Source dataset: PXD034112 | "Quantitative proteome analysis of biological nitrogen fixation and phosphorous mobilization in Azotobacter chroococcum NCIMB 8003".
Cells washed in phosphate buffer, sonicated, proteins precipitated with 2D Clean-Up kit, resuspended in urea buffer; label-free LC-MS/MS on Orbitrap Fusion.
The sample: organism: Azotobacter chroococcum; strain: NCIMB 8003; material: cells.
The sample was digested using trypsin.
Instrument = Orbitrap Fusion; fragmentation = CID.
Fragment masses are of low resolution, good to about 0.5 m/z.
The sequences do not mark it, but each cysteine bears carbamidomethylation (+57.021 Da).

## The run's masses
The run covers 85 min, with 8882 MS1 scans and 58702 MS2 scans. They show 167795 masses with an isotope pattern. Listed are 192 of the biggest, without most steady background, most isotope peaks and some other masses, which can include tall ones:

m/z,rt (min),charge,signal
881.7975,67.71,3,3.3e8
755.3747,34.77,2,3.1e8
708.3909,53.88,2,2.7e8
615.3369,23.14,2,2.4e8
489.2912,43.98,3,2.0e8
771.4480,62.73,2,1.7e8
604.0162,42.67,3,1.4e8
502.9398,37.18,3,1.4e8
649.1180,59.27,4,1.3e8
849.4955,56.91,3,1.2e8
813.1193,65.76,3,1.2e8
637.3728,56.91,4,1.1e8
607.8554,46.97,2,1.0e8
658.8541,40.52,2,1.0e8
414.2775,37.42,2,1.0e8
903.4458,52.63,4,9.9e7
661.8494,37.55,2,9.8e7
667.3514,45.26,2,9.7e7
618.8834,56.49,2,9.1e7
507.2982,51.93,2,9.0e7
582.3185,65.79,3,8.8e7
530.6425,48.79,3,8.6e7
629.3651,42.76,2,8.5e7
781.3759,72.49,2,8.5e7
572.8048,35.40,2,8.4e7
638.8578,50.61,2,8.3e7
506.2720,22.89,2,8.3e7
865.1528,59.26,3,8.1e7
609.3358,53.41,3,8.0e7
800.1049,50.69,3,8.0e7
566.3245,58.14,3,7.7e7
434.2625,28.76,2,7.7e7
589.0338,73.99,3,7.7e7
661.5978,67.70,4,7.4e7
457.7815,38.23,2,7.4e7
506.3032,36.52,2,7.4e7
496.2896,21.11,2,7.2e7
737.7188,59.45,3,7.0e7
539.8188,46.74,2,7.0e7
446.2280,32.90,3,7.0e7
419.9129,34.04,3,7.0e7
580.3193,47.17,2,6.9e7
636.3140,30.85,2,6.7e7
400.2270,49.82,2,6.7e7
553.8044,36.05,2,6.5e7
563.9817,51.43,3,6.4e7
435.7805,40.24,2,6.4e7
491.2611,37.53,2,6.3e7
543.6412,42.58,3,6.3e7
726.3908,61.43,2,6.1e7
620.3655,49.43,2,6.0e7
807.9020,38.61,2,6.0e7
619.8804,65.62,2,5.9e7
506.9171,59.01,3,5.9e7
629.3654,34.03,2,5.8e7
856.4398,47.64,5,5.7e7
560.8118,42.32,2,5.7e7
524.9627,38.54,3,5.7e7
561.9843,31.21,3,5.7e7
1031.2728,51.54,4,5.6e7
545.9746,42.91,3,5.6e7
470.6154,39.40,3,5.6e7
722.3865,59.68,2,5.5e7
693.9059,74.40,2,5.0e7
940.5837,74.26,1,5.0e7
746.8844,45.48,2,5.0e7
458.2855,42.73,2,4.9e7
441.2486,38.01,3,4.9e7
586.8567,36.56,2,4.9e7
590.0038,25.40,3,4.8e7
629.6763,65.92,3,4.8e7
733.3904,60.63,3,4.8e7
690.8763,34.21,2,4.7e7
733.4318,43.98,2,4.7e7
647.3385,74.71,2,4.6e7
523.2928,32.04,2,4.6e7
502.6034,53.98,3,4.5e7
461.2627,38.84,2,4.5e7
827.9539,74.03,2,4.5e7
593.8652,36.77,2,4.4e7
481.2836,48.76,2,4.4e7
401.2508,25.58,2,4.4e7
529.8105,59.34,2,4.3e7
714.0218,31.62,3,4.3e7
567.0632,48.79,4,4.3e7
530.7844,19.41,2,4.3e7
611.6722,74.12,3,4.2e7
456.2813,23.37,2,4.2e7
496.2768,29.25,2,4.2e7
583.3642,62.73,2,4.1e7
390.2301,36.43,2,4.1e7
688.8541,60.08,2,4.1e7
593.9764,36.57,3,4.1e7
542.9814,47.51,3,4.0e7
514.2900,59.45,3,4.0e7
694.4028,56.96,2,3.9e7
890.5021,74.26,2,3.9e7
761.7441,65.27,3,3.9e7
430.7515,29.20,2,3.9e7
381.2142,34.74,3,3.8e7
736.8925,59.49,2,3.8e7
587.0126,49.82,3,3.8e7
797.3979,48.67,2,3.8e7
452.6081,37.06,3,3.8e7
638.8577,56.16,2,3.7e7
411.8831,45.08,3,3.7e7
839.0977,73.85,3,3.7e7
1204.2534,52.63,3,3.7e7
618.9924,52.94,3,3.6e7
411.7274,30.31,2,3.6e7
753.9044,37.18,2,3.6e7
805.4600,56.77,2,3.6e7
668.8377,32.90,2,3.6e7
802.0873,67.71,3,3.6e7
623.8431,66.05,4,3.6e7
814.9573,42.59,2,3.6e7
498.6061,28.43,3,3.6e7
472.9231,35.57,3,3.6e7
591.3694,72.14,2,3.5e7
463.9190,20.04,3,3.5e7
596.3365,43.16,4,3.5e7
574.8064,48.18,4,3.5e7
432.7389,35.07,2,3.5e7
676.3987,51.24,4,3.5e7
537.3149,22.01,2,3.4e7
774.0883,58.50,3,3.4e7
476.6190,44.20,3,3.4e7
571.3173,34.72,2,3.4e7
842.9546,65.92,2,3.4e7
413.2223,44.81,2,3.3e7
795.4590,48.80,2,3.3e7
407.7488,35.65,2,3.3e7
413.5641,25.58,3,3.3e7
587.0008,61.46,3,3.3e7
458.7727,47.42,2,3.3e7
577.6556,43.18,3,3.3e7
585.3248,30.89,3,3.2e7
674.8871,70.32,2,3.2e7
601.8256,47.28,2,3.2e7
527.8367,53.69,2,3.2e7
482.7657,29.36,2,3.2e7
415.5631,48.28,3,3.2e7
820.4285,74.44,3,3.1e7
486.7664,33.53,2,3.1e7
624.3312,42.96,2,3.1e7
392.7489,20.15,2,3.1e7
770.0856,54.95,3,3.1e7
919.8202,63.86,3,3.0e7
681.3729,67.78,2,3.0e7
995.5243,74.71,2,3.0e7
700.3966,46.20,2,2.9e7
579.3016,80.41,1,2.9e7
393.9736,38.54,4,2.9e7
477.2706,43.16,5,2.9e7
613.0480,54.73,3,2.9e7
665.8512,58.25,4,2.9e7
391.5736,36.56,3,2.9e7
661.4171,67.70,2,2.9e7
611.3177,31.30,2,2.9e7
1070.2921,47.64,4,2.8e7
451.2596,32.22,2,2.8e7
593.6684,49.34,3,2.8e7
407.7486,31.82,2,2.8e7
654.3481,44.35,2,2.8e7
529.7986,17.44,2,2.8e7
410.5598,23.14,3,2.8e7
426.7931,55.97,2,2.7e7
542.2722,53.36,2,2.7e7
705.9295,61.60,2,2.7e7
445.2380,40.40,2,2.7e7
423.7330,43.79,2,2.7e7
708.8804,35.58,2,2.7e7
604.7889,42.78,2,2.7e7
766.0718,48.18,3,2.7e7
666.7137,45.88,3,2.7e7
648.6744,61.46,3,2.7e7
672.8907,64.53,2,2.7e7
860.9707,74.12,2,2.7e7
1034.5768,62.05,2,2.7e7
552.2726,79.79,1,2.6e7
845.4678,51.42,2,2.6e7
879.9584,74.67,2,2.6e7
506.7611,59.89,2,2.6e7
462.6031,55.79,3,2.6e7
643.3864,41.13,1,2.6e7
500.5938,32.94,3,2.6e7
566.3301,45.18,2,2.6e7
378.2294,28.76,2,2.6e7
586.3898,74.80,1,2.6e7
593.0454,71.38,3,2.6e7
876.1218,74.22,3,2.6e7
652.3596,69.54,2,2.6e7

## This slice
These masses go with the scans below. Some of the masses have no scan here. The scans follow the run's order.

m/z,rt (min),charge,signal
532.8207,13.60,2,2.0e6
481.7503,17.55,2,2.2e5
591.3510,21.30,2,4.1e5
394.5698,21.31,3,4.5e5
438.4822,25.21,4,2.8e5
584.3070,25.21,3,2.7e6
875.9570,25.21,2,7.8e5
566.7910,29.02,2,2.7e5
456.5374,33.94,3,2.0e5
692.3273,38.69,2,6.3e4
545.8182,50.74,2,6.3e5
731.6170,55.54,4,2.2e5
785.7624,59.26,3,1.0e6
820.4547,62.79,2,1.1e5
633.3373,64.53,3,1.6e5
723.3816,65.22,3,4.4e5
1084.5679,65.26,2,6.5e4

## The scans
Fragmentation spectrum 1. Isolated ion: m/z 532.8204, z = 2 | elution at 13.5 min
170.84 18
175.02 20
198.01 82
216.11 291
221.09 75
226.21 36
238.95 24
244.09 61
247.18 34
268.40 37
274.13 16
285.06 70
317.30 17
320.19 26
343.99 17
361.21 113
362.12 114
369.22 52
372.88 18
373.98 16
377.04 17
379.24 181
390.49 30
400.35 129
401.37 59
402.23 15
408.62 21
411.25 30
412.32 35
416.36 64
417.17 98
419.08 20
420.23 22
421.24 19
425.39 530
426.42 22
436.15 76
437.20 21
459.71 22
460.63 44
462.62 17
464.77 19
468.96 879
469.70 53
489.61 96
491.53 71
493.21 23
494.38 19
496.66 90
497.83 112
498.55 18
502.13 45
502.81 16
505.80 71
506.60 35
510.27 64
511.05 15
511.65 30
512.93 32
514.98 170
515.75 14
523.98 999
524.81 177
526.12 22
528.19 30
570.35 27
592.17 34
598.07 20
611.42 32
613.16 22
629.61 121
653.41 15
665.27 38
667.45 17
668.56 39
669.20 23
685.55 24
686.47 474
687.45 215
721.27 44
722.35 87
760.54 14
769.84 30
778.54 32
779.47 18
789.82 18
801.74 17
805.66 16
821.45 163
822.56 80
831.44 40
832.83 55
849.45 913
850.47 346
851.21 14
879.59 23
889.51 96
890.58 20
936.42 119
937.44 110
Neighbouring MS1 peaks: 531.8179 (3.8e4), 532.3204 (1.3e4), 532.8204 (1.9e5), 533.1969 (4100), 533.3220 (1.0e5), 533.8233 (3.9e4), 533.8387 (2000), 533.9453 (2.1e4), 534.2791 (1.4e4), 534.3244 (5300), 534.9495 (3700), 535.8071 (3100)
Sequence: SKYGTKRPK (firm, 99%)
Fragment ions: b2-H2O+ = 198.01 | b2+ = 216.11 | y2-H2O+ = 226.21 | b3-H2O+ = 361.21 | b3-NH3+ = 362.12 | b3+ = 379.24 | y3+ = 400.35 | y7++ = 425.39 | y8++ = 489.61 | precursor-H2O++ = 523.98 | y5-H2O+ = 611.42 | y5+ = 629.61 | y6+ = 686.47 | y6+ isotope = 687.45 | b7+ = 821.45 | b7+ isotope = 822.56 | y7-H2O+ = 831.44 | y7+ = 849.45 | y7+ isotope = 850.47

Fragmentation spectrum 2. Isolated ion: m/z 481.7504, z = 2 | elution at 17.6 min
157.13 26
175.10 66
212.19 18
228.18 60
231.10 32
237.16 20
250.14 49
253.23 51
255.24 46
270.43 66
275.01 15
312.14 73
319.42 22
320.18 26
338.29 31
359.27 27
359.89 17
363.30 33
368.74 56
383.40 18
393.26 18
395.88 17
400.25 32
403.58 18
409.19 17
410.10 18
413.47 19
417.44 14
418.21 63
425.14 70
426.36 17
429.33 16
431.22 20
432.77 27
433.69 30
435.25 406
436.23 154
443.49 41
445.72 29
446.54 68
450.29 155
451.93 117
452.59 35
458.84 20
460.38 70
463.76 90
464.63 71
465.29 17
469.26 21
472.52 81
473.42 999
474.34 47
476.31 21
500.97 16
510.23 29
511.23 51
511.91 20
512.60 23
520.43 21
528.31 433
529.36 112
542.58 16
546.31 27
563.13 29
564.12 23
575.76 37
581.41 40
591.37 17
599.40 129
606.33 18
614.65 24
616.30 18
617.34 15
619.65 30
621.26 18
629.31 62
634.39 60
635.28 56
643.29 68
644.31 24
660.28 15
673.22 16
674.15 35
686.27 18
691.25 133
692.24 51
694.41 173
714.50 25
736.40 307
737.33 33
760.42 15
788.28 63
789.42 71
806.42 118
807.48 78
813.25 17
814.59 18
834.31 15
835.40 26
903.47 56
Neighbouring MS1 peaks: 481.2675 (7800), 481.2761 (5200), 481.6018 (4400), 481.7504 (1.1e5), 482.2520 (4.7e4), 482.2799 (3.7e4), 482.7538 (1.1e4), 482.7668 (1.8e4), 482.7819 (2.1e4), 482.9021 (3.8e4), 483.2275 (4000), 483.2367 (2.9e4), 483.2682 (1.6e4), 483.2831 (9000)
Sequence: RYDQAGPR (firm, 99%)
Fragment ions: y1-H2O+ = 157.13 | y1+ = 175.10 | y3-NH3+ = 312.14 | b2+ = 320.18 | y4+ = 400.25 | b3-NH3+ = 418.21 | b3+ = 435.25 | b3+ isotope = 436.23 | precursor-H2O++ = 472.52 | y5-NH3+ = 511.23 | y5+ = 528.31 | y5+ isotope = 529.36 | b4-NH3+ = 546.31 | b5+ = 634.39 | y6+ = 643.29 | y6+ isotope = 644.31 | b6+ = 691.25 | b6+ isotope = 692.24 | y7+ = 806.42 | y7+ isotope = 807.48

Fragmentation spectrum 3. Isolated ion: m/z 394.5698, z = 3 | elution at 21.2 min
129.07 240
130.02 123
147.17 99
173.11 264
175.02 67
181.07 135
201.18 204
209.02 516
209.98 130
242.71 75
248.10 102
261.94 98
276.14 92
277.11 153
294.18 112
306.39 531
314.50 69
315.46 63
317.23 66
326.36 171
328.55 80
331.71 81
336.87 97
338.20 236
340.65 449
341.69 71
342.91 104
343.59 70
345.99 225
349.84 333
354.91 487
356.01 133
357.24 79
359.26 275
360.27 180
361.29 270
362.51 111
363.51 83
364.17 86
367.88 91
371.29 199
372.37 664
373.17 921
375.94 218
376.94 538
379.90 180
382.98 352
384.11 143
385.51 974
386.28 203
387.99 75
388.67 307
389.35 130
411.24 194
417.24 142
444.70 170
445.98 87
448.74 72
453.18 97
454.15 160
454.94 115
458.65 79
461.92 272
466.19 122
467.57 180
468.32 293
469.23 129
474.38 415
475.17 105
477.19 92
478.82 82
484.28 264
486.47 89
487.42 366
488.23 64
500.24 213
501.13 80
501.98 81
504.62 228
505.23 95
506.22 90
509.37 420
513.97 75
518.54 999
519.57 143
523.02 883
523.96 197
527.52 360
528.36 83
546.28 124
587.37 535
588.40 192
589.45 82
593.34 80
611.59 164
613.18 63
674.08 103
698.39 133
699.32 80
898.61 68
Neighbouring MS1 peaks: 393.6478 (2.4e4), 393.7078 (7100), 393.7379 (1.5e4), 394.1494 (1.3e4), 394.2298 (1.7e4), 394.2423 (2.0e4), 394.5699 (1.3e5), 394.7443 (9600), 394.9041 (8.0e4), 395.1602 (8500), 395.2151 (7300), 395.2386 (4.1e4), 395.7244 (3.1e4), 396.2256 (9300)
Sequence: HAFKSHILTK (firm, 99%)
Fragment ions: y1+ = 147.17 | a2+ or y3++ = 181.07 | b2+ = 209.02 | b4++ = 242.71 | y2+ = 248.10 | y5++ = 306.39 | b3-H2O+ = 338.20 | y6++ = 349.84 | b6++ = 354.91 | y3+ = 361.29 | precursor-H2O+++ = 388.67 | b7++ = 411.24 | y4+ = 474.38 | b4+ = 484.28 | y8++ = 487.42 | y9-H2O++ = 513.97 | b9++ = 518.54 | y9++ = 523.02 | y6+ = 698.39

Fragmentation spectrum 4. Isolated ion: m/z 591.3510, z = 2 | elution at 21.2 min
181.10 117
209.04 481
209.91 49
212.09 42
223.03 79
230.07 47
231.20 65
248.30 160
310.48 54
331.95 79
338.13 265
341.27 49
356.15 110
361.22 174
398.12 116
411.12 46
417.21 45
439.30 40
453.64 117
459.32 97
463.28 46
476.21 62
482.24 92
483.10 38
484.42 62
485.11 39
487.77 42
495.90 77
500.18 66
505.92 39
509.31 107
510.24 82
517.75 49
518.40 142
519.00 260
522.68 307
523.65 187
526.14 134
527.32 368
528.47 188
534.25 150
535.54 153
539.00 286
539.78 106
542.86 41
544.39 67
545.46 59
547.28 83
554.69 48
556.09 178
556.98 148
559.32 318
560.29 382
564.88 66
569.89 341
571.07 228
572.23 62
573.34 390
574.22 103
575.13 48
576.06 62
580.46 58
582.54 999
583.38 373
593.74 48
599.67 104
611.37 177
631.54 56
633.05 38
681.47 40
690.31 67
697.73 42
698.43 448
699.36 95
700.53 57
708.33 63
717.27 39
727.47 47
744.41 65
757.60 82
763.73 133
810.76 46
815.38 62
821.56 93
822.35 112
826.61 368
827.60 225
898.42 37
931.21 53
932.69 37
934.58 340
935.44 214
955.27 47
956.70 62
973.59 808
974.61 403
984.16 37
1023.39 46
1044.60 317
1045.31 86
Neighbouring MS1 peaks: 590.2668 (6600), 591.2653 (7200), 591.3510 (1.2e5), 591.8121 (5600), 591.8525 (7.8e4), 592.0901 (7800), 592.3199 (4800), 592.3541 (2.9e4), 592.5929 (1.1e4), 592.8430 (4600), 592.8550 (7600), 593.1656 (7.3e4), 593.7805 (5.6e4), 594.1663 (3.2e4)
Same neutral mass as scan 3, at another charge and at about the same time. Shared peaks include scan 3's b2+, b9++, y2+, y3+, y6+ and y9++.
Sequence: HAFKSHILTK (firm, 99%)
Fragment ions: a2+ = 181.10 | b2+ = 209.04 | y2-NH3+ = 231.20 | y2+ = 248.30 | b3-H2O+ = 338.13 | b3+ = 356.15 | y3+ = 361.22 | b9++ = 518.40 | y9++ = 522.68 | precursor-H2O++ = 582.54 | y5+ = 611.37 | y6-NH3+ = 681.47 | b6-H2O+ = 690.31 | y6+ = 698.43 | y6+ isotope = 699.36 | b6+ = 708.33 | b7+ = 821.56 | y7+ = 826.61 | y7+ isotope = 827.60 | b8+ = 934.58 | b8+ isotope = 935.44 | y8+ = 973.59 | y8+ isotope = 974.61 | y9+ = 1044.60

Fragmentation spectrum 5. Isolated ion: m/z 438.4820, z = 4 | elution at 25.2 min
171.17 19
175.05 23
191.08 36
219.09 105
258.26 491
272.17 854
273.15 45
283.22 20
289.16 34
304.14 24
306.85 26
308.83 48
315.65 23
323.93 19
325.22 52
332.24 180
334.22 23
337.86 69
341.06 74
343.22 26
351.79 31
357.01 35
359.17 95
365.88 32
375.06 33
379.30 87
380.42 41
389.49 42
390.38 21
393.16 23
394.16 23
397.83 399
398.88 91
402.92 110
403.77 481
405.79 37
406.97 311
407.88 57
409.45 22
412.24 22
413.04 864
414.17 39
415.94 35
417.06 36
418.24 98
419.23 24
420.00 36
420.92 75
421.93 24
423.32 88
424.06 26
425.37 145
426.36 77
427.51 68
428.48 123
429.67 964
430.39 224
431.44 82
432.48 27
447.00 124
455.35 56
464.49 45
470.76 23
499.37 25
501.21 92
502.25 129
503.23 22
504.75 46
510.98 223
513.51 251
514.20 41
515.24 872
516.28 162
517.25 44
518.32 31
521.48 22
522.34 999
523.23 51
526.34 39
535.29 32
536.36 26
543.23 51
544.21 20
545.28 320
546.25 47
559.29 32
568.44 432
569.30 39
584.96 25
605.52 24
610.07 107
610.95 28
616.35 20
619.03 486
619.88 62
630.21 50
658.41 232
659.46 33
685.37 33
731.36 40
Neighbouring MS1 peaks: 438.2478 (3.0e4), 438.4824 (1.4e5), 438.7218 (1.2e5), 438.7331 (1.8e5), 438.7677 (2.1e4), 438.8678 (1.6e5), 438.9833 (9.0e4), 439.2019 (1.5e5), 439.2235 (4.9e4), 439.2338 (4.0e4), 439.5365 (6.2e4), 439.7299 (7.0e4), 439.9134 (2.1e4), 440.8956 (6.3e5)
Sequence: RIGHTVEVQDTPENR (firm, 99%)
Fragment ions: y1+ = 175.05 | y4++ = 258.26 | y2+ = 289.16 | b10+++ = 379.30 | b11+++ = 413.04 | y3+ = 418.24 | y3+ isotope = 419.23 | y7++ = 430.39 | b8++ = 447.00 | b9++ = 510.98 | y4+ = 515.24 | y4+ isotope = 516.28 | b10++ = 568.44 | b11-H2O++ = 610.07 | y5+ = 616.35 | b11++ = 619.03 | b12-H2O++ = 658.41 | y6+ = 731.36

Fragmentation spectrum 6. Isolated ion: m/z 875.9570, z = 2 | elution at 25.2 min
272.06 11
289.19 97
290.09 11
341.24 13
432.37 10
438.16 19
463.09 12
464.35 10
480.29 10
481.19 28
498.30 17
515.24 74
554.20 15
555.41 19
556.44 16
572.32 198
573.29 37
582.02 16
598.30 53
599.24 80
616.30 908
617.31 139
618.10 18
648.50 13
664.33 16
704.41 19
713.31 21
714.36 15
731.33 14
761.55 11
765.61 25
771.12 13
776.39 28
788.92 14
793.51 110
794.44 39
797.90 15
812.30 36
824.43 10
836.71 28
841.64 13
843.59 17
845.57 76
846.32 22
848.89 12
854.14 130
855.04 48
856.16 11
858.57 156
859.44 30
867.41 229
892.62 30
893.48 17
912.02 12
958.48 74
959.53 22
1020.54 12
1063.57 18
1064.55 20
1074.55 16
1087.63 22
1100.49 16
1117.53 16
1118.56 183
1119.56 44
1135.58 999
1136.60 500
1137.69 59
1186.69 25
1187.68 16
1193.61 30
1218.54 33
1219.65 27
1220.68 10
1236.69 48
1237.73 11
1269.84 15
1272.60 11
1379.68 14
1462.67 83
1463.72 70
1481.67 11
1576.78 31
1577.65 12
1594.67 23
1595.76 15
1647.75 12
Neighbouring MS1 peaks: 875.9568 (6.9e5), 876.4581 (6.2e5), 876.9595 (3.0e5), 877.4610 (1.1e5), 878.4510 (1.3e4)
Same neutral mass as scan 5, in a different charge state and at about the same time. Recurring here: that scan's y2+, y4+ and y5+.
Sequence: RIGHTVEVQDTPENR (firm, 99%)
Fragment ions: y2+ = 289.19 | y4+ = 515.24 | y5-H2O+ = 598.30 | y5-NH3+ = 599.24 | y5+ = 616.30 | y5+ isotope = 617.31 | y6-H2O+ = 713.31 | b7-NH3+ = 776.39 | b7+ = 793.51 | b7+ isotope = 794.44 | b8+ = 892.62 | b8+ isotope = 893.48 | y8+ = 958.48 | y8+ isotope = 959.53 | y9+ = 1087.63 | b10-NH3+ = 1118.56 | b10-NH3+ isotope = 1119.56 | b10+ = 1135.58 | b10+ isotope = 1136.60 | y10+ = 1186.69 | y10+ isotope = 1187.68 | b11-H2O+ = 1218.54 | b11+ = 1236.69 | b11+ isotope = 1237.73 | b13+ = 1462.67 | y14+ = 1594.67 | y14+ isotope = 1595.76

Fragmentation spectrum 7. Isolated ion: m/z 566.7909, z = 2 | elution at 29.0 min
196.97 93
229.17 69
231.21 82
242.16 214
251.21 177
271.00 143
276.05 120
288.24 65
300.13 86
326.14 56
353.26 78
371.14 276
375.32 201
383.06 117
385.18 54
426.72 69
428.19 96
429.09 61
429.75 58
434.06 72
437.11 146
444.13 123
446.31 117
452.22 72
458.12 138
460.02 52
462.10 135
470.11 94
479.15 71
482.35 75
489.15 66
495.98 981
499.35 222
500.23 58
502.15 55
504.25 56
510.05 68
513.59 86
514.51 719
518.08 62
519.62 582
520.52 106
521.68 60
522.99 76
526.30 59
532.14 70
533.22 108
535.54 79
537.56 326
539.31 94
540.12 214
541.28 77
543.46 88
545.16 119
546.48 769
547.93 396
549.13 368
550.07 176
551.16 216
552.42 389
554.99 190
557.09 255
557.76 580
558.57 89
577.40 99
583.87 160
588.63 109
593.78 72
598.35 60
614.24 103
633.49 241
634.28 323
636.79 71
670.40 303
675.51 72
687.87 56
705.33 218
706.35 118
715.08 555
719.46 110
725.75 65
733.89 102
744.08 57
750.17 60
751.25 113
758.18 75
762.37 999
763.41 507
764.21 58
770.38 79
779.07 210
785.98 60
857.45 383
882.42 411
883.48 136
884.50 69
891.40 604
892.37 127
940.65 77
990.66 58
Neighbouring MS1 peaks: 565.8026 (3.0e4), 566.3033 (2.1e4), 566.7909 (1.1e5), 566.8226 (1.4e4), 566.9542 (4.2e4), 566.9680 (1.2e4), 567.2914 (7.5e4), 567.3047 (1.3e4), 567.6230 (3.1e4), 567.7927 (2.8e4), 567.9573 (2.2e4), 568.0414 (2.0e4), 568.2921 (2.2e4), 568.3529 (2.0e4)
Sequence: AAVEGADGSSLR (firm, 99%)
Fragment ions: b3+ = 242.16 | y2+ = 288.24 | b4+ = 371.14 | y3+ = 375.32 | b5+ = 428.19 | y9++ = 446.31 | y10++ = 495.98 | b6+ = 499.35 | b6+ isotope = 500.23 | y5-NH3+ = 502.15 | precursor-H2O++ = 557.76 | b7+ = 614.24 | y6+ = 634.28 | y7+ = 705.33 | y7+ isotope = 706.35 | y8+ = 762.37 | y8+ isotope = 763.41 | y9+ = 891.40 | y9+ isotope = 892.37

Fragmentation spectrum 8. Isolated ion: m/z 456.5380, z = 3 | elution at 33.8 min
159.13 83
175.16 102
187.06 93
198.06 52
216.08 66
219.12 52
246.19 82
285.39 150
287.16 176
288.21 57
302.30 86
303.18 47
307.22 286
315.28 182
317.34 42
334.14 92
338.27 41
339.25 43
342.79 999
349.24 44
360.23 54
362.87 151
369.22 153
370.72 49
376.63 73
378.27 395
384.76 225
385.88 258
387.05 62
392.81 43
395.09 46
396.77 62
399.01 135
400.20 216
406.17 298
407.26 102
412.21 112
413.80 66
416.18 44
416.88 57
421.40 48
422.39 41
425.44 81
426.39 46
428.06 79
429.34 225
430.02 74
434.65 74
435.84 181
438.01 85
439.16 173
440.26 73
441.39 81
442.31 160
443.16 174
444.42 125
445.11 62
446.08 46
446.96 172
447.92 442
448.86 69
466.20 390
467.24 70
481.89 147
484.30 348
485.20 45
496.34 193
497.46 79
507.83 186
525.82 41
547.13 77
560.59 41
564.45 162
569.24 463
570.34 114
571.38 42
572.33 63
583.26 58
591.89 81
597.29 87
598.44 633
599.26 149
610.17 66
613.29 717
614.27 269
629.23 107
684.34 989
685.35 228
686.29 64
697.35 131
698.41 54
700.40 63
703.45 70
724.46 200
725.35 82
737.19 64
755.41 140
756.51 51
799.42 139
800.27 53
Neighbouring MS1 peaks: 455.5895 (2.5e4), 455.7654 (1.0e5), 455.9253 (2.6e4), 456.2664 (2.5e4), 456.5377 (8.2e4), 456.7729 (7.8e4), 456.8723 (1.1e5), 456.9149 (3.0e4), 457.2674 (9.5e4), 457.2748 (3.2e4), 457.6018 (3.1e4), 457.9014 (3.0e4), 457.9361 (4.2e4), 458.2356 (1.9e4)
Sequence: HGEAAFADYCAR (firm, 99%)
Fragment ions: y1+ = 175.16 | y2+ = 246.19 | b6++ = 307.22 | b7++ = 342.79 | y6++ = 378.27 | b4+ = 395.09 | b8++ = 400.20 | y3+ = 406.17 | y3+ isotope = 407.26 | b5+ = 466.20 | b5+ isotope = 467.24 | b9++ = 481.89 | y4+ = 569.24 | y4+ isotope = 570.34 | b11++ = 597.29 | b6+ = 613.29 | b6+ isotope = 614.27 | y5+ or b7+ = 684.34 | y6+ = 755.41 | y6+ isotope = 756.51 | b8+ = 799.42 | b8+ isotope = 800.27

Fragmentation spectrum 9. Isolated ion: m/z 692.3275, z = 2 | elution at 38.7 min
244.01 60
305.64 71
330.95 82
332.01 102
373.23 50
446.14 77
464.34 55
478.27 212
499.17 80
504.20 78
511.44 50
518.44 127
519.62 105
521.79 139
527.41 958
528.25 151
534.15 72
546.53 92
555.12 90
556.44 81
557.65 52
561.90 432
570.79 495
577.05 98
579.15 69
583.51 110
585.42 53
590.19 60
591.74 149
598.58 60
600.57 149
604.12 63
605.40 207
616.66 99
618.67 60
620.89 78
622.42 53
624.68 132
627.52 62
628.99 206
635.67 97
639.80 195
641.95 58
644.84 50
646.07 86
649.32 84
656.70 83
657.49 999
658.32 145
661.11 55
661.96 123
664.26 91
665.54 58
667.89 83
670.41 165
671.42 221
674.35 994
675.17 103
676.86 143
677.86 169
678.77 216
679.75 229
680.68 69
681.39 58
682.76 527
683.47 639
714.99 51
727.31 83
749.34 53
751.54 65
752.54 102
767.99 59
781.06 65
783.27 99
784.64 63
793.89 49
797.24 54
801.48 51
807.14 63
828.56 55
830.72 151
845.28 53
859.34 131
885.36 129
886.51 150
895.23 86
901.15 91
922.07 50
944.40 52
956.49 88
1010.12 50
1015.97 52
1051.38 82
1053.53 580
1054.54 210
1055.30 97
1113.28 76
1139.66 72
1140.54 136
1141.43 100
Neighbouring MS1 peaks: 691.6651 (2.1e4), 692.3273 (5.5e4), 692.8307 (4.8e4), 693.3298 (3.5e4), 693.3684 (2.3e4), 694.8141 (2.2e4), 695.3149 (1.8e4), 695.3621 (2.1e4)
Sequence: GWSPATSSNYSAR (firm, 98%)
Fragment ions: b2+ = 244.01 | b3+ = 330.95 | y4-H2O+ = 478.27 | b5+ = 499.17 | y10++ = 527.41 | y11-H2O++ = 561.90 | y11++ = 570.79 | precursor-H2O++ = 683.47 | y8+ = 885.36 | y9+ = 956.49 | b10+ = 1051.38 | y10+ = 1053.53 | y10+ isotope = 1054.54 | y11+ = 1140.54 | y11+ isotope = 1141.43

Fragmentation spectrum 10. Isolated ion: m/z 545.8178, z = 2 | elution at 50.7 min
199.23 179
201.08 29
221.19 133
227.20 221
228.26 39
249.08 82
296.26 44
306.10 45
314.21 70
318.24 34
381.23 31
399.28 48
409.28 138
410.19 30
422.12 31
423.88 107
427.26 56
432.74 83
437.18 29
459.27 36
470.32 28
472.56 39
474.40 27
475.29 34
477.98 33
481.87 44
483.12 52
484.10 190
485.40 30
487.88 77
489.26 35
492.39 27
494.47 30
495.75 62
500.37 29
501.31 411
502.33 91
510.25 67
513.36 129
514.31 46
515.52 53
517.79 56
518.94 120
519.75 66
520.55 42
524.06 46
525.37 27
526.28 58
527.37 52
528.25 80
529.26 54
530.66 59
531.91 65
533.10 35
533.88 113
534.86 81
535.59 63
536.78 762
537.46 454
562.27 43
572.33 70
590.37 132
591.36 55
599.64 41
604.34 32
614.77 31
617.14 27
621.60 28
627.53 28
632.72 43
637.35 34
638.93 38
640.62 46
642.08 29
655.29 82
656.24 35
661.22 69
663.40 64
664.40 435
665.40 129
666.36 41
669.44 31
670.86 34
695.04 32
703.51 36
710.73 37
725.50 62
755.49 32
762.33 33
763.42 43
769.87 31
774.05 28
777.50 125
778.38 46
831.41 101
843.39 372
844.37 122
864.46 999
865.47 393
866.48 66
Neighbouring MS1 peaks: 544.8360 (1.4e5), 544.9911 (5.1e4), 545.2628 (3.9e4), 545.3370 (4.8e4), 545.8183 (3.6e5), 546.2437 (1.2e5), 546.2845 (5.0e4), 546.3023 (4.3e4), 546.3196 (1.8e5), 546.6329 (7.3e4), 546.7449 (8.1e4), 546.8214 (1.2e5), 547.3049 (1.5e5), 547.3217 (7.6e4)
Sequence: LLSLYPQEK (firm, 99%)
Fragment ions: a2+ = 199.23 | b2+ = 227.20 | b3-H2O+ = 296.26 | b3+ = 314.21 | b4-H2O+ = 409.28 | b4-H2O+ isotope = 410.19 | y7-H2O++ = 423.88 | b4+ = 427.26 | y7++ = 432.74 | y4+ = 501.31 | y4+ isotope = 502.33 | precursor-H2O++ = 536.78 | b5-H2O+ = 572.33 | b5+ = 590.37 | b5+ isotope = 591.36 | y5+ = 664.40 | y5+ isotope = 665.40 | b6-H2O+ = 669.44 | y6+ = 777.50 | y6+ isotope = 778.38 | y7+ = 864.46 | y7+ isotope = 865.47

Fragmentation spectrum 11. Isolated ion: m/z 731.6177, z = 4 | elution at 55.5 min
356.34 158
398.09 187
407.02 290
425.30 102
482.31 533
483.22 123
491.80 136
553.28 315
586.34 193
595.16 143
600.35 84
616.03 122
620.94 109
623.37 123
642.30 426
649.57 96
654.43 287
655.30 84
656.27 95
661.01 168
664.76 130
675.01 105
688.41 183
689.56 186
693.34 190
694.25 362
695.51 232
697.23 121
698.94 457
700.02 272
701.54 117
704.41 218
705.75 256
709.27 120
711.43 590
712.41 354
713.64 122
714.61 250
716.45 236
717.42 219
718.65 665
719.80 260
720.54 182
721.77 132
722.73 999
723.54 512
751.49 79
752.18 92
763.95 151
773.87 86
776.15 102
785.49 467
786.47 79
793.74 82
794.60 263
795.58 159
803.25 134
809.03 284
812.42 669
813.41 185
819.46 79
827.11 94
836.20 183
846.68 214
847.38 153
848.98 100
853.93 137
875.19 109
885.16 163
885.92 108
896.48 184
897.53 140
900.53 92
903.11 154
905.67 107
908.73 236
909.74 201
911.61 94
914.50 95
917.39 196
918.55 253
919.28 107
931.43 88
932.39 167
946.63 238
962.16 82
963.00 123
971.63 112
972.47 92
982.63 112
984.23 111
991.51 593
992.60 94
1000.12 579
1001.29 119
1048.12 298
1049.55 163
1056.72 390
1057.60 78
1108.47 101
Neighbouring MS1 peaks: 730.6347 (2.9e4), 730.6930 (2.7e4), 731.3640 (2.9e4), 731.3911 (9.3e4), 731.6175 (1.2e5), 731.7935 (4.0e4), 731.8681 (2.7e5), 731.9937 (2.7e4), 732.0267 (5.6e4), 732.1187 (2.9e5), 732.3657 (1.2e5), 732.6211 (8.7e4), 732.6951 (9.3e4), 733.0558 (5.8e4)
Sequence: QAWLNGWREGRGDNWDGLTGTAGIHR (tentative, 50%); else QAWINGWREGRGDNWDGLTGTAGIHR (tentative, 50%)
These differ only by I and L, which have the same mass.
Fragment ions under the best match: y3+ = 425.30 | y4+ = 482.31 | y4+ isotope = 483.22 | y5+ = 553.28 | y6+ = 654.43 | y6+ isotope = 655.30 | y7+ = 711.43 | y7+ isotope = 712.41 | b13++ = 763.95 | y15++ = 785.49 | y8+ = 812.42 | y8+ isotope = 813.41 | b16++ = 971.63 | y10+ = 982.63 | b17++ = 1000.12 | b18++ = 1056.72

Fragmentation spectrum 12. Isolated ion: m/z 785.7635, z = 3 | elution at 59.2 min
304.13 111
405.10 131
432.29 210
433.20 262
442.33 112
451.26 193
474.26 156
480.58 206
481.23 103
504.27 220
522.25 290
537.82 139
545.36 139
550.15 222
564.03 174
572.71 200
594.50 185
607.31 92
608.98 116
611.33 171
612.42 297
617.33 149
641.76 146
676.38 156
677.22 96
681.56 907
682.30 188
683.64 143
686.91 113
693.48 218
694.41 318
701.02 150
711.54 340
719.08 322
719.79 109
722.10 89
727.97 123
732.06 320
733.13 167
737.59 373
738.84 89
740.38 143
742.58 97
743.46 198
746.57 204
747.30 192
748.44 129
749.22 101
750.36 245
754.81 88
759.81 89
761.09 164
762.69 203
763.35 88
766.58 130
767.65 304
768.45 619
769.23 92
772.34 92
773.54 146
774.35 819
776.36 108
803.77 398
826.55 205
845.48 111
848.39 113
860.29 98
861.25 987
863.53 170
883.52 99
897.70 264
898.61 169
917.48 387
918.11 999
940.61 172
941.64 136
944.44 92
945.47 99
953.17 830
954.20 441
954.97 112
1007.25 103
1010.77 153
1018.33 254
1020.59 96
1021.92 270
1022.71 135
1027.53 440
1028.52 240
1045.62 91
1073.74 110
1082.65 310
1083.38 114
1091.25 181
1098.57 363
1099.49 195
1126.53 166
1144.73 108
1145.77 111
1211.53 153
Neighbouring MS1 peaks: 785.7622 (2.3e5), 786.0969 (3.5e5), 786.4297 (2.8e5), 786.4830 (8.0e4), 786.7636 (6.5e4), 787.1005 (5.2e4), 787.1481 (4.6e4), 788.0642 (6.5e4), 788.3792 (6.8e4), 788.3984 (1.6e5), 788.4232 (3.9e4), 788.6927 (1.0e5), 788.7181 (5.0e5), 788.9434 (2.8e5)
Sequence: EALHAIDLPLAIASNSQHEAVR (firm, 99%)
Fragment ions: b8++ = 432.29 | b4-H2O+ = 433.20 | b4+ = 451.26 | y4+ = 474.26 | b5-H2O+ = 504.27 | b5+ = 522.25 | y5+ = 611.33 | b6-H2O+ = 617.33 | y12++ = 641.76 | y19+++ = 681.56 | y20+++ = 719.08 | b7+ = 750.36 | y15++ = 803.77 | y7+ = 826.55 | b8-H2O+ = 845.48 | y16++ = 861.25 | b8+ = 863.53 | y17++ = 917.48 | y8+ = 940.61 | y18++ = 953.17 | y9+ = 1027.53 | y9+ isotope = 1028.52 | b10+ = 1073.74 | b21++ = 1091.25 | y10+ = 1098.57 | y10+ isotope = 1099.49 | b11+ = 1144.73 | y11+ = 1211.53

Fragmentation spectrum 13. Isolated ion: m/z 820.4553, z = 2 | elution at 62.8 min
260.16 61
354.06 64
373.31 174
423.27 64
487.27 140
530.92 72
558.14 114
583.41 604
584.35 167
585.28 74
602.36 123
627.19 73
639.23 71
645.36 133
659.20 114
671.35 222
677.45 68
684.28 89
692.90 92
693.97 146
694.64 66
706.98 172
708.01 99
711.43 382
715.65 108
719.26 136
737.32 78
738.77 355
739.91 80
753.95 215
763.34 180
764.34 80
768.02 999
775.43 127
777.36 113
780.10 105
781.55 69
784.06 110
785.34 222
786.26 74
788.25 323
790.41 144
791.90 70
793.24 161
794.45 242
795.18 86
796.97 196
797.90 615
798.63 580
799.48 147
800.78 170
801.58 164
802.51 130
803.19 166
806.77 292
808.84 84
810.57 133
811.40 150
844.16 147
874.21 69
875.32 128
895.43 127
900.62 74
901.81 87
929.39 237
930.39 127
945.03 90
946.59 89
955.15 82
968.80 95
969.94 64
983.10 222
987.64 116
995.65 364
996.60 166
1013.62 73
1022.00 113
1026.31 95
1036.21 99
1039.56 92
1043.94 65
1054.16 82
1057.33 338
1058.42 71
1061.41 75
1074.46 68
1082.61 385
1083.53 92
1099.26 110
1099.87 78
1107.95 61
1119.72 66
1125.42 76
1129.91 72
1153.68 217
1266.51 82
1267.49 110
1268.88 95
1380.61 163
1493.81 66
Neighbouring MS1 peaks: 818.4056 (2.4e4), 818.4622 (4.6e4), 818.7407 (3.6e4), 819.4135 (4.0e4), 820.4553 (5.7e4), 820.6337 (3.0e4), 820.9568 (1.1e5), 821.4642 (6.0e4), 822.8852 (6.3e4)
Sequence: GGDWAASGQVQPILLK (firm, 99%)
Fragment ions: y2+ = 260.16 | y3+ = 373.31 | b5+ = 487.27 | b6+ = 558.14 | y5+ = 583.41 | y5+ isotope = 584.35 | b7-H2O+ = 627.19 | b7+ = 645.36 | b8-H2O+ = 684.28 | y6+ = 711.43 | y15++ = 791.90 | y7+ = 810.57 | precursor-H2O++ = 811.40 | b10+ = 929.39 | b10+ isotope = 930.39 | y9+ = 995.65 | y9+ isotope = 996.60 | b11+ = 1057.33 | b11+ isotope = 1058.42 | y10+ = 1082.61 | y10+ isotope = 1083.53 | y11+ = 1153.68 | b13+ = 1267.49 | b14+ = 1380.61 | b15+ = 1493.81

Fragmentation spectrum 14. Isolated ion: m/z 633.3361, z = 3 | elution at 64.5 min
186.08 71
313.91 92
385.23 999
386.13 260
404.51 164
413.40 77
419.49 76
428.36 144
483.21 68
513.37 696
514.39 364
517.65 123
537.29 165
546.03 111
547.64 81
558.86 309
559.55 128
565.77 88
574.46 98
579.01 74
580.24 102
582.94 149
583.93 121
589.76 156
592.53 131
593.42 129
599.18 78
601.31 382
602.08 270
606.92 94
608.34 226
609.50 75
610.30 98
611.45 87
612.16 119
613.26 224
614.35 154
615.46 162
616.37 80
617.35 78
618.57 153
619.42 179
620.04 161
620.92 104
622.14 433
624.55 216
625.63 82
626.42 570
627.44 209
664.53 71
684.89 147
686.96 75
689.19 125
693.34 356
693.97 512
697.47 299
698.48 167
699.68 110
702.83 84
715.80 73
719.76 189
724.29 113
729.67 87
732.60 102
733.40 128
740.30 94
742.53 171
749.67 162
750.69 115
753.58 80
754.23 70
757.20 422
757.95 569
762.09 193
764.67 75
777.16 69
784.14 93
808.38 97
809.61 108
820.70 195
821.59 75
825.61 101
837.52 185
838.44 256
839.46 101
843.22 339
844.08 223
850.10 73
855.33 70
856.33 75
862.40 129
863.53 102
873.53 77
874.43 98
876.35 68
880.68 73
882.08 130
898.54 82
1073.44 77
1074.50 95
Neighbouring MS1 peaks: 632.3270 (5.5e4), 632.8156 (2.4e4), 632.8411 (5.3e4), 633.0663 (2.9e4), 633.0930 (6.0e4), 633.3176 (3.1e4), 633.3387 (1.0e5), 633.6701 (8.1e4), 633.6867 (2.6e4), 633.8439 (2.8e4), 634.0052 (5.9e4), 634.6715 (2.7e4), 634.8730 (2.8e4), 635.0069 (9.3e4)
Sequence: NVWRCDLEQALQPLR (firm, 99%)
Fragment ions: a2+ = 186.08 | y5++ = 313.91 | y3+ = 385.23 | y3+ isotope = 386.13 | y7++ = 413.40 | y4+ = 513.37 | b8++ = 537.29 | b9++ = 601.31 | y5+ = 626.42 | y5+ isotope = 627.44 | b11++ = 693.34 | y6+ = 697.47 | y6+ isotope = 698.48 | b12++ = 757.20 | y7+ = 825.61 | y13++ = 843.22 | b14++ = 862.40 | b8+ = 1073.44

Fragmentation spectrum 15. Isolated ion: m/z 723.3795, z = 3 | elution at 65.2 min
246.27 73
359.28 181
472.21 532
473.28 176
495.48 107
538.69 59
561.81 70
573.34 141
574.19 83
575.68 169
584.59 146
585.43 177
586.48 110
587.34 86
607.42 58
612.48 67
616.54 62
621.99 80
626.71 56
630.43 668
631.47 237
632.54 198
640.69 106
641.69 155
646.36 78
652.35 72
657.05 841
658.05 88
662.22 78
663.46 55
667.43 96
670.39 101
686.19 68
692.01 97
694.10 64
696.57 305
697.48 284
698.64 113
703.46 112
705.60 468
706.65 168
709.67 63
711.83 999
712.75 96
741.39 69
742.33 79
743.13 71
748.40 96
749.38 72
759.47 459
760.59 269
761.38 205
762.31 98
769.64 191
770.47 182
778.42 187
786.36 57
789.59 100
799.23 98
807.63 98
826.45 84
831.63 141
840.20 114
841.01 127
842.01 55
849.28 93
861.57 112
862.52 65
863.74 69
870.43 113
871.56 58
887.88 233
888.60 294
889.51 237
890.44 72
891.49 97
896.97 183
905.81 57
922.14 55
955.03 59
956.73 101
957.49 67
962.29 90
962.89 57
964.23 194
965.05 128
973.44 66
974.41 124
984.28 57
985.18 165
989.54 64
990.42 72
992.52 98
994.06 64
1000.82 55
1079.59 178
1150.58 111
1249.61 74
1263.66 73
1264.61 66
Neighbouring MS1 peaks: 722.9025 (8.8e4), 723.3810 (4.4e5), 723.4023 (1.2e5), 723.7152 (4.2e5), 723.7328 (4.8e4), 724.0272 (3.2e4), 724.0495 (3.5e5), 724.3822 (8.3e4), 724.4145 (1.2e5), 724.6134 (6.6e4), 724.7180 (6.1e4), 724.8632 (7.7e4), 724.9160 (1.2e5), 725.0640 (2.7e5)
Sequence: QLSLLHADECLEEGTLIAR (firm, 99%)
Fragment ions: y2+ = 246.27 | y3+ = 359.28 | y4+ = 472.21 | y4+ isotope = 473.28 | b9-H2O++ = 495.48 | y5+ = 573.34 | b10++ = 584.59 | y6-H2O+ = 612.48 | y6+ = 630.43 | y6+ isotope = 631.47 | b12-H2O++ = 696.57 | y12++ = 703.46 | b12++ = 705.60 | y7-H2O+ = 741.39 | y7+ = 759.47 | y7+ isotope = 760.59 | b14-H2O++ = 789.59 | y14++ = 807.63 | y8+ = 888.60 | y17-H2O++ = 955.03 | b17++ = 962.29 | y17++ = 964.23 | b9-H2O+ = 989.54 | b11-NH3+ = 1263.66 | b11-NH3+ isotope = 1264.61

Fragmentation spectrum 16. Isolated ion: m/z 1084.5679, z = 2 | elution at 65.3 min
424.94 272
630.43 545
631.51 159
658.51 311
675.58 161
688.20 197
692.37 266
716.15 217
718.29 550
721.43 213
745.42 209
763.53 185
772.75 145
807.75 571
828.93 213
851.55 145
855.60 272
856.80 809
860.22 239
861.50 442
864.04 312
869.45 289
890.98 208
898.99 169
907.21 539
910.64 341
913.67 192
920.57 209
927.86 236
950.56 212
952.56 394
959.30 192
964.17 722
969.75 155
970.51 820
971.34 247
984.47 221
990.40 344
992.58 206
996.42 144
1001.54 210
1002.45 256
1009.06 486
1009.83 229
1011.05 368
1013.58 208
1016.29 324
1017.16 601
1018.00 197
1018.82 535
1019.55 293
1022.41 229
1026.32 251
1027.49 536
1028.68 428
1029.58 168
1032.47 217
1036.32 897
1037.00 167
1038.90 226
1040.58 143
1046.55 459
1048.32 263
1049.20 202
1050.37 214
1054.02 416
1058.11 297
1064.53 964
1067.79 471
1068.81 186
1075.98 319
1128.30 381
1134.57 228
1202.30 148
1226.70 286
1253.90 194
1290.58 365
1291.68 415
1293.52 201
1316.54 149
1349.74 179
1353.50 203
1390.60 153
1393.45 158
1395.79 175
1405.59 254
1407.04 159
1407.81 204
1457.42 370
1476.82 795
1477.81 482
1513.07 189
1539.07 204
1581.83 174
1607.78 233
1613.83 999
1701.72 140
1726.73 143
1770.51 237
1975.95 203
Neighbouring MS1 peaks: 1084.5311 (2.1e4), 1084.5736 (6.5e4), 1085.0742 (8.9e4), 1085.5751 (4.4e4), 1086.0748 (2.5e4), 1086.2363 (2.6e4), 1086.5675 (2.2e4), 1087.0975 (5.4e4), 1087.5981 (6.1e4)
The same neutral mass as scan 15, in a different charge state and at about the same time. Recurring here: scan 15's y6+, y14++ and y17++.
Sequence: QLSLLHADECLEEGTLIAR (firm, 99%)
Fragment ions: y6+ = 630.43 | y6+ isotope = 631.51 | b6-NH3+ = 675.58 | b6+ = 692.37 | b7-H2O+ = 745.42 | b7+ = 763.53 | y14++ = 807.75 | b8-NH3+ = 861.50 | y15++ = 864.04 | y16++ = 920.57 | y17++ = 964.17 | y9+ = 1001.54 | precursor-H2O++ = 1075.98 | y11+ = 1290.58 | y12+ = 1405.59 | y13+ = 1476.82 | y13+ isotope = 1477.81 | y14+ = 1613.83 | y15+ = 1726.73 | b18-H2O+ = 1975.95

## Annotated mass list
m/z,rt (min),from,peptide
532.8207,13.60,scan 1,SKYGTKRPK
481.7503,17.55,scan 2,RYDQAGPR
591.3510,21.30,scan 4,HAFKSHILTK
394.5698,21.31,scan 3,HAFKSHILTK
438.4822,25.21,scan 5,RIGHTVEVQDTPENR
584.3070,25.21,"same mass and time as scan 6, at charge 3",RIGHTVEVQDTPENR
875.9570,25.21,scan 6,RIGHTVEVQDTPENR
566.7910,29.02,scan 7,AAVEGADGSSLR
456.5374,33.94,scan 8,HGEAAFADYCAR
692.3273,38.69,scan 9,GWSPATSSNYSAR
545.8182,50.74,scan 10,LLSLYPQEK
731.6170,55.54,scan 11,QAWLNGWREGRGDNWDGLTGTAGIHR (I or L uncertain)
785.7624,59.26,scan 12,EALHAIDLPLAIASNSQHEAVR
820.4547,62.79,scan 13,GGDWAASGQVQPILLK
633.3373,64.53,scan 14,NVWRCDLEQALQPLR
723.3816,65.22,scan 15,QLSLLHADECLEEGTLIAR
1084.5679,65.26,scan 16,QLSLLHADECLEEGTLIAR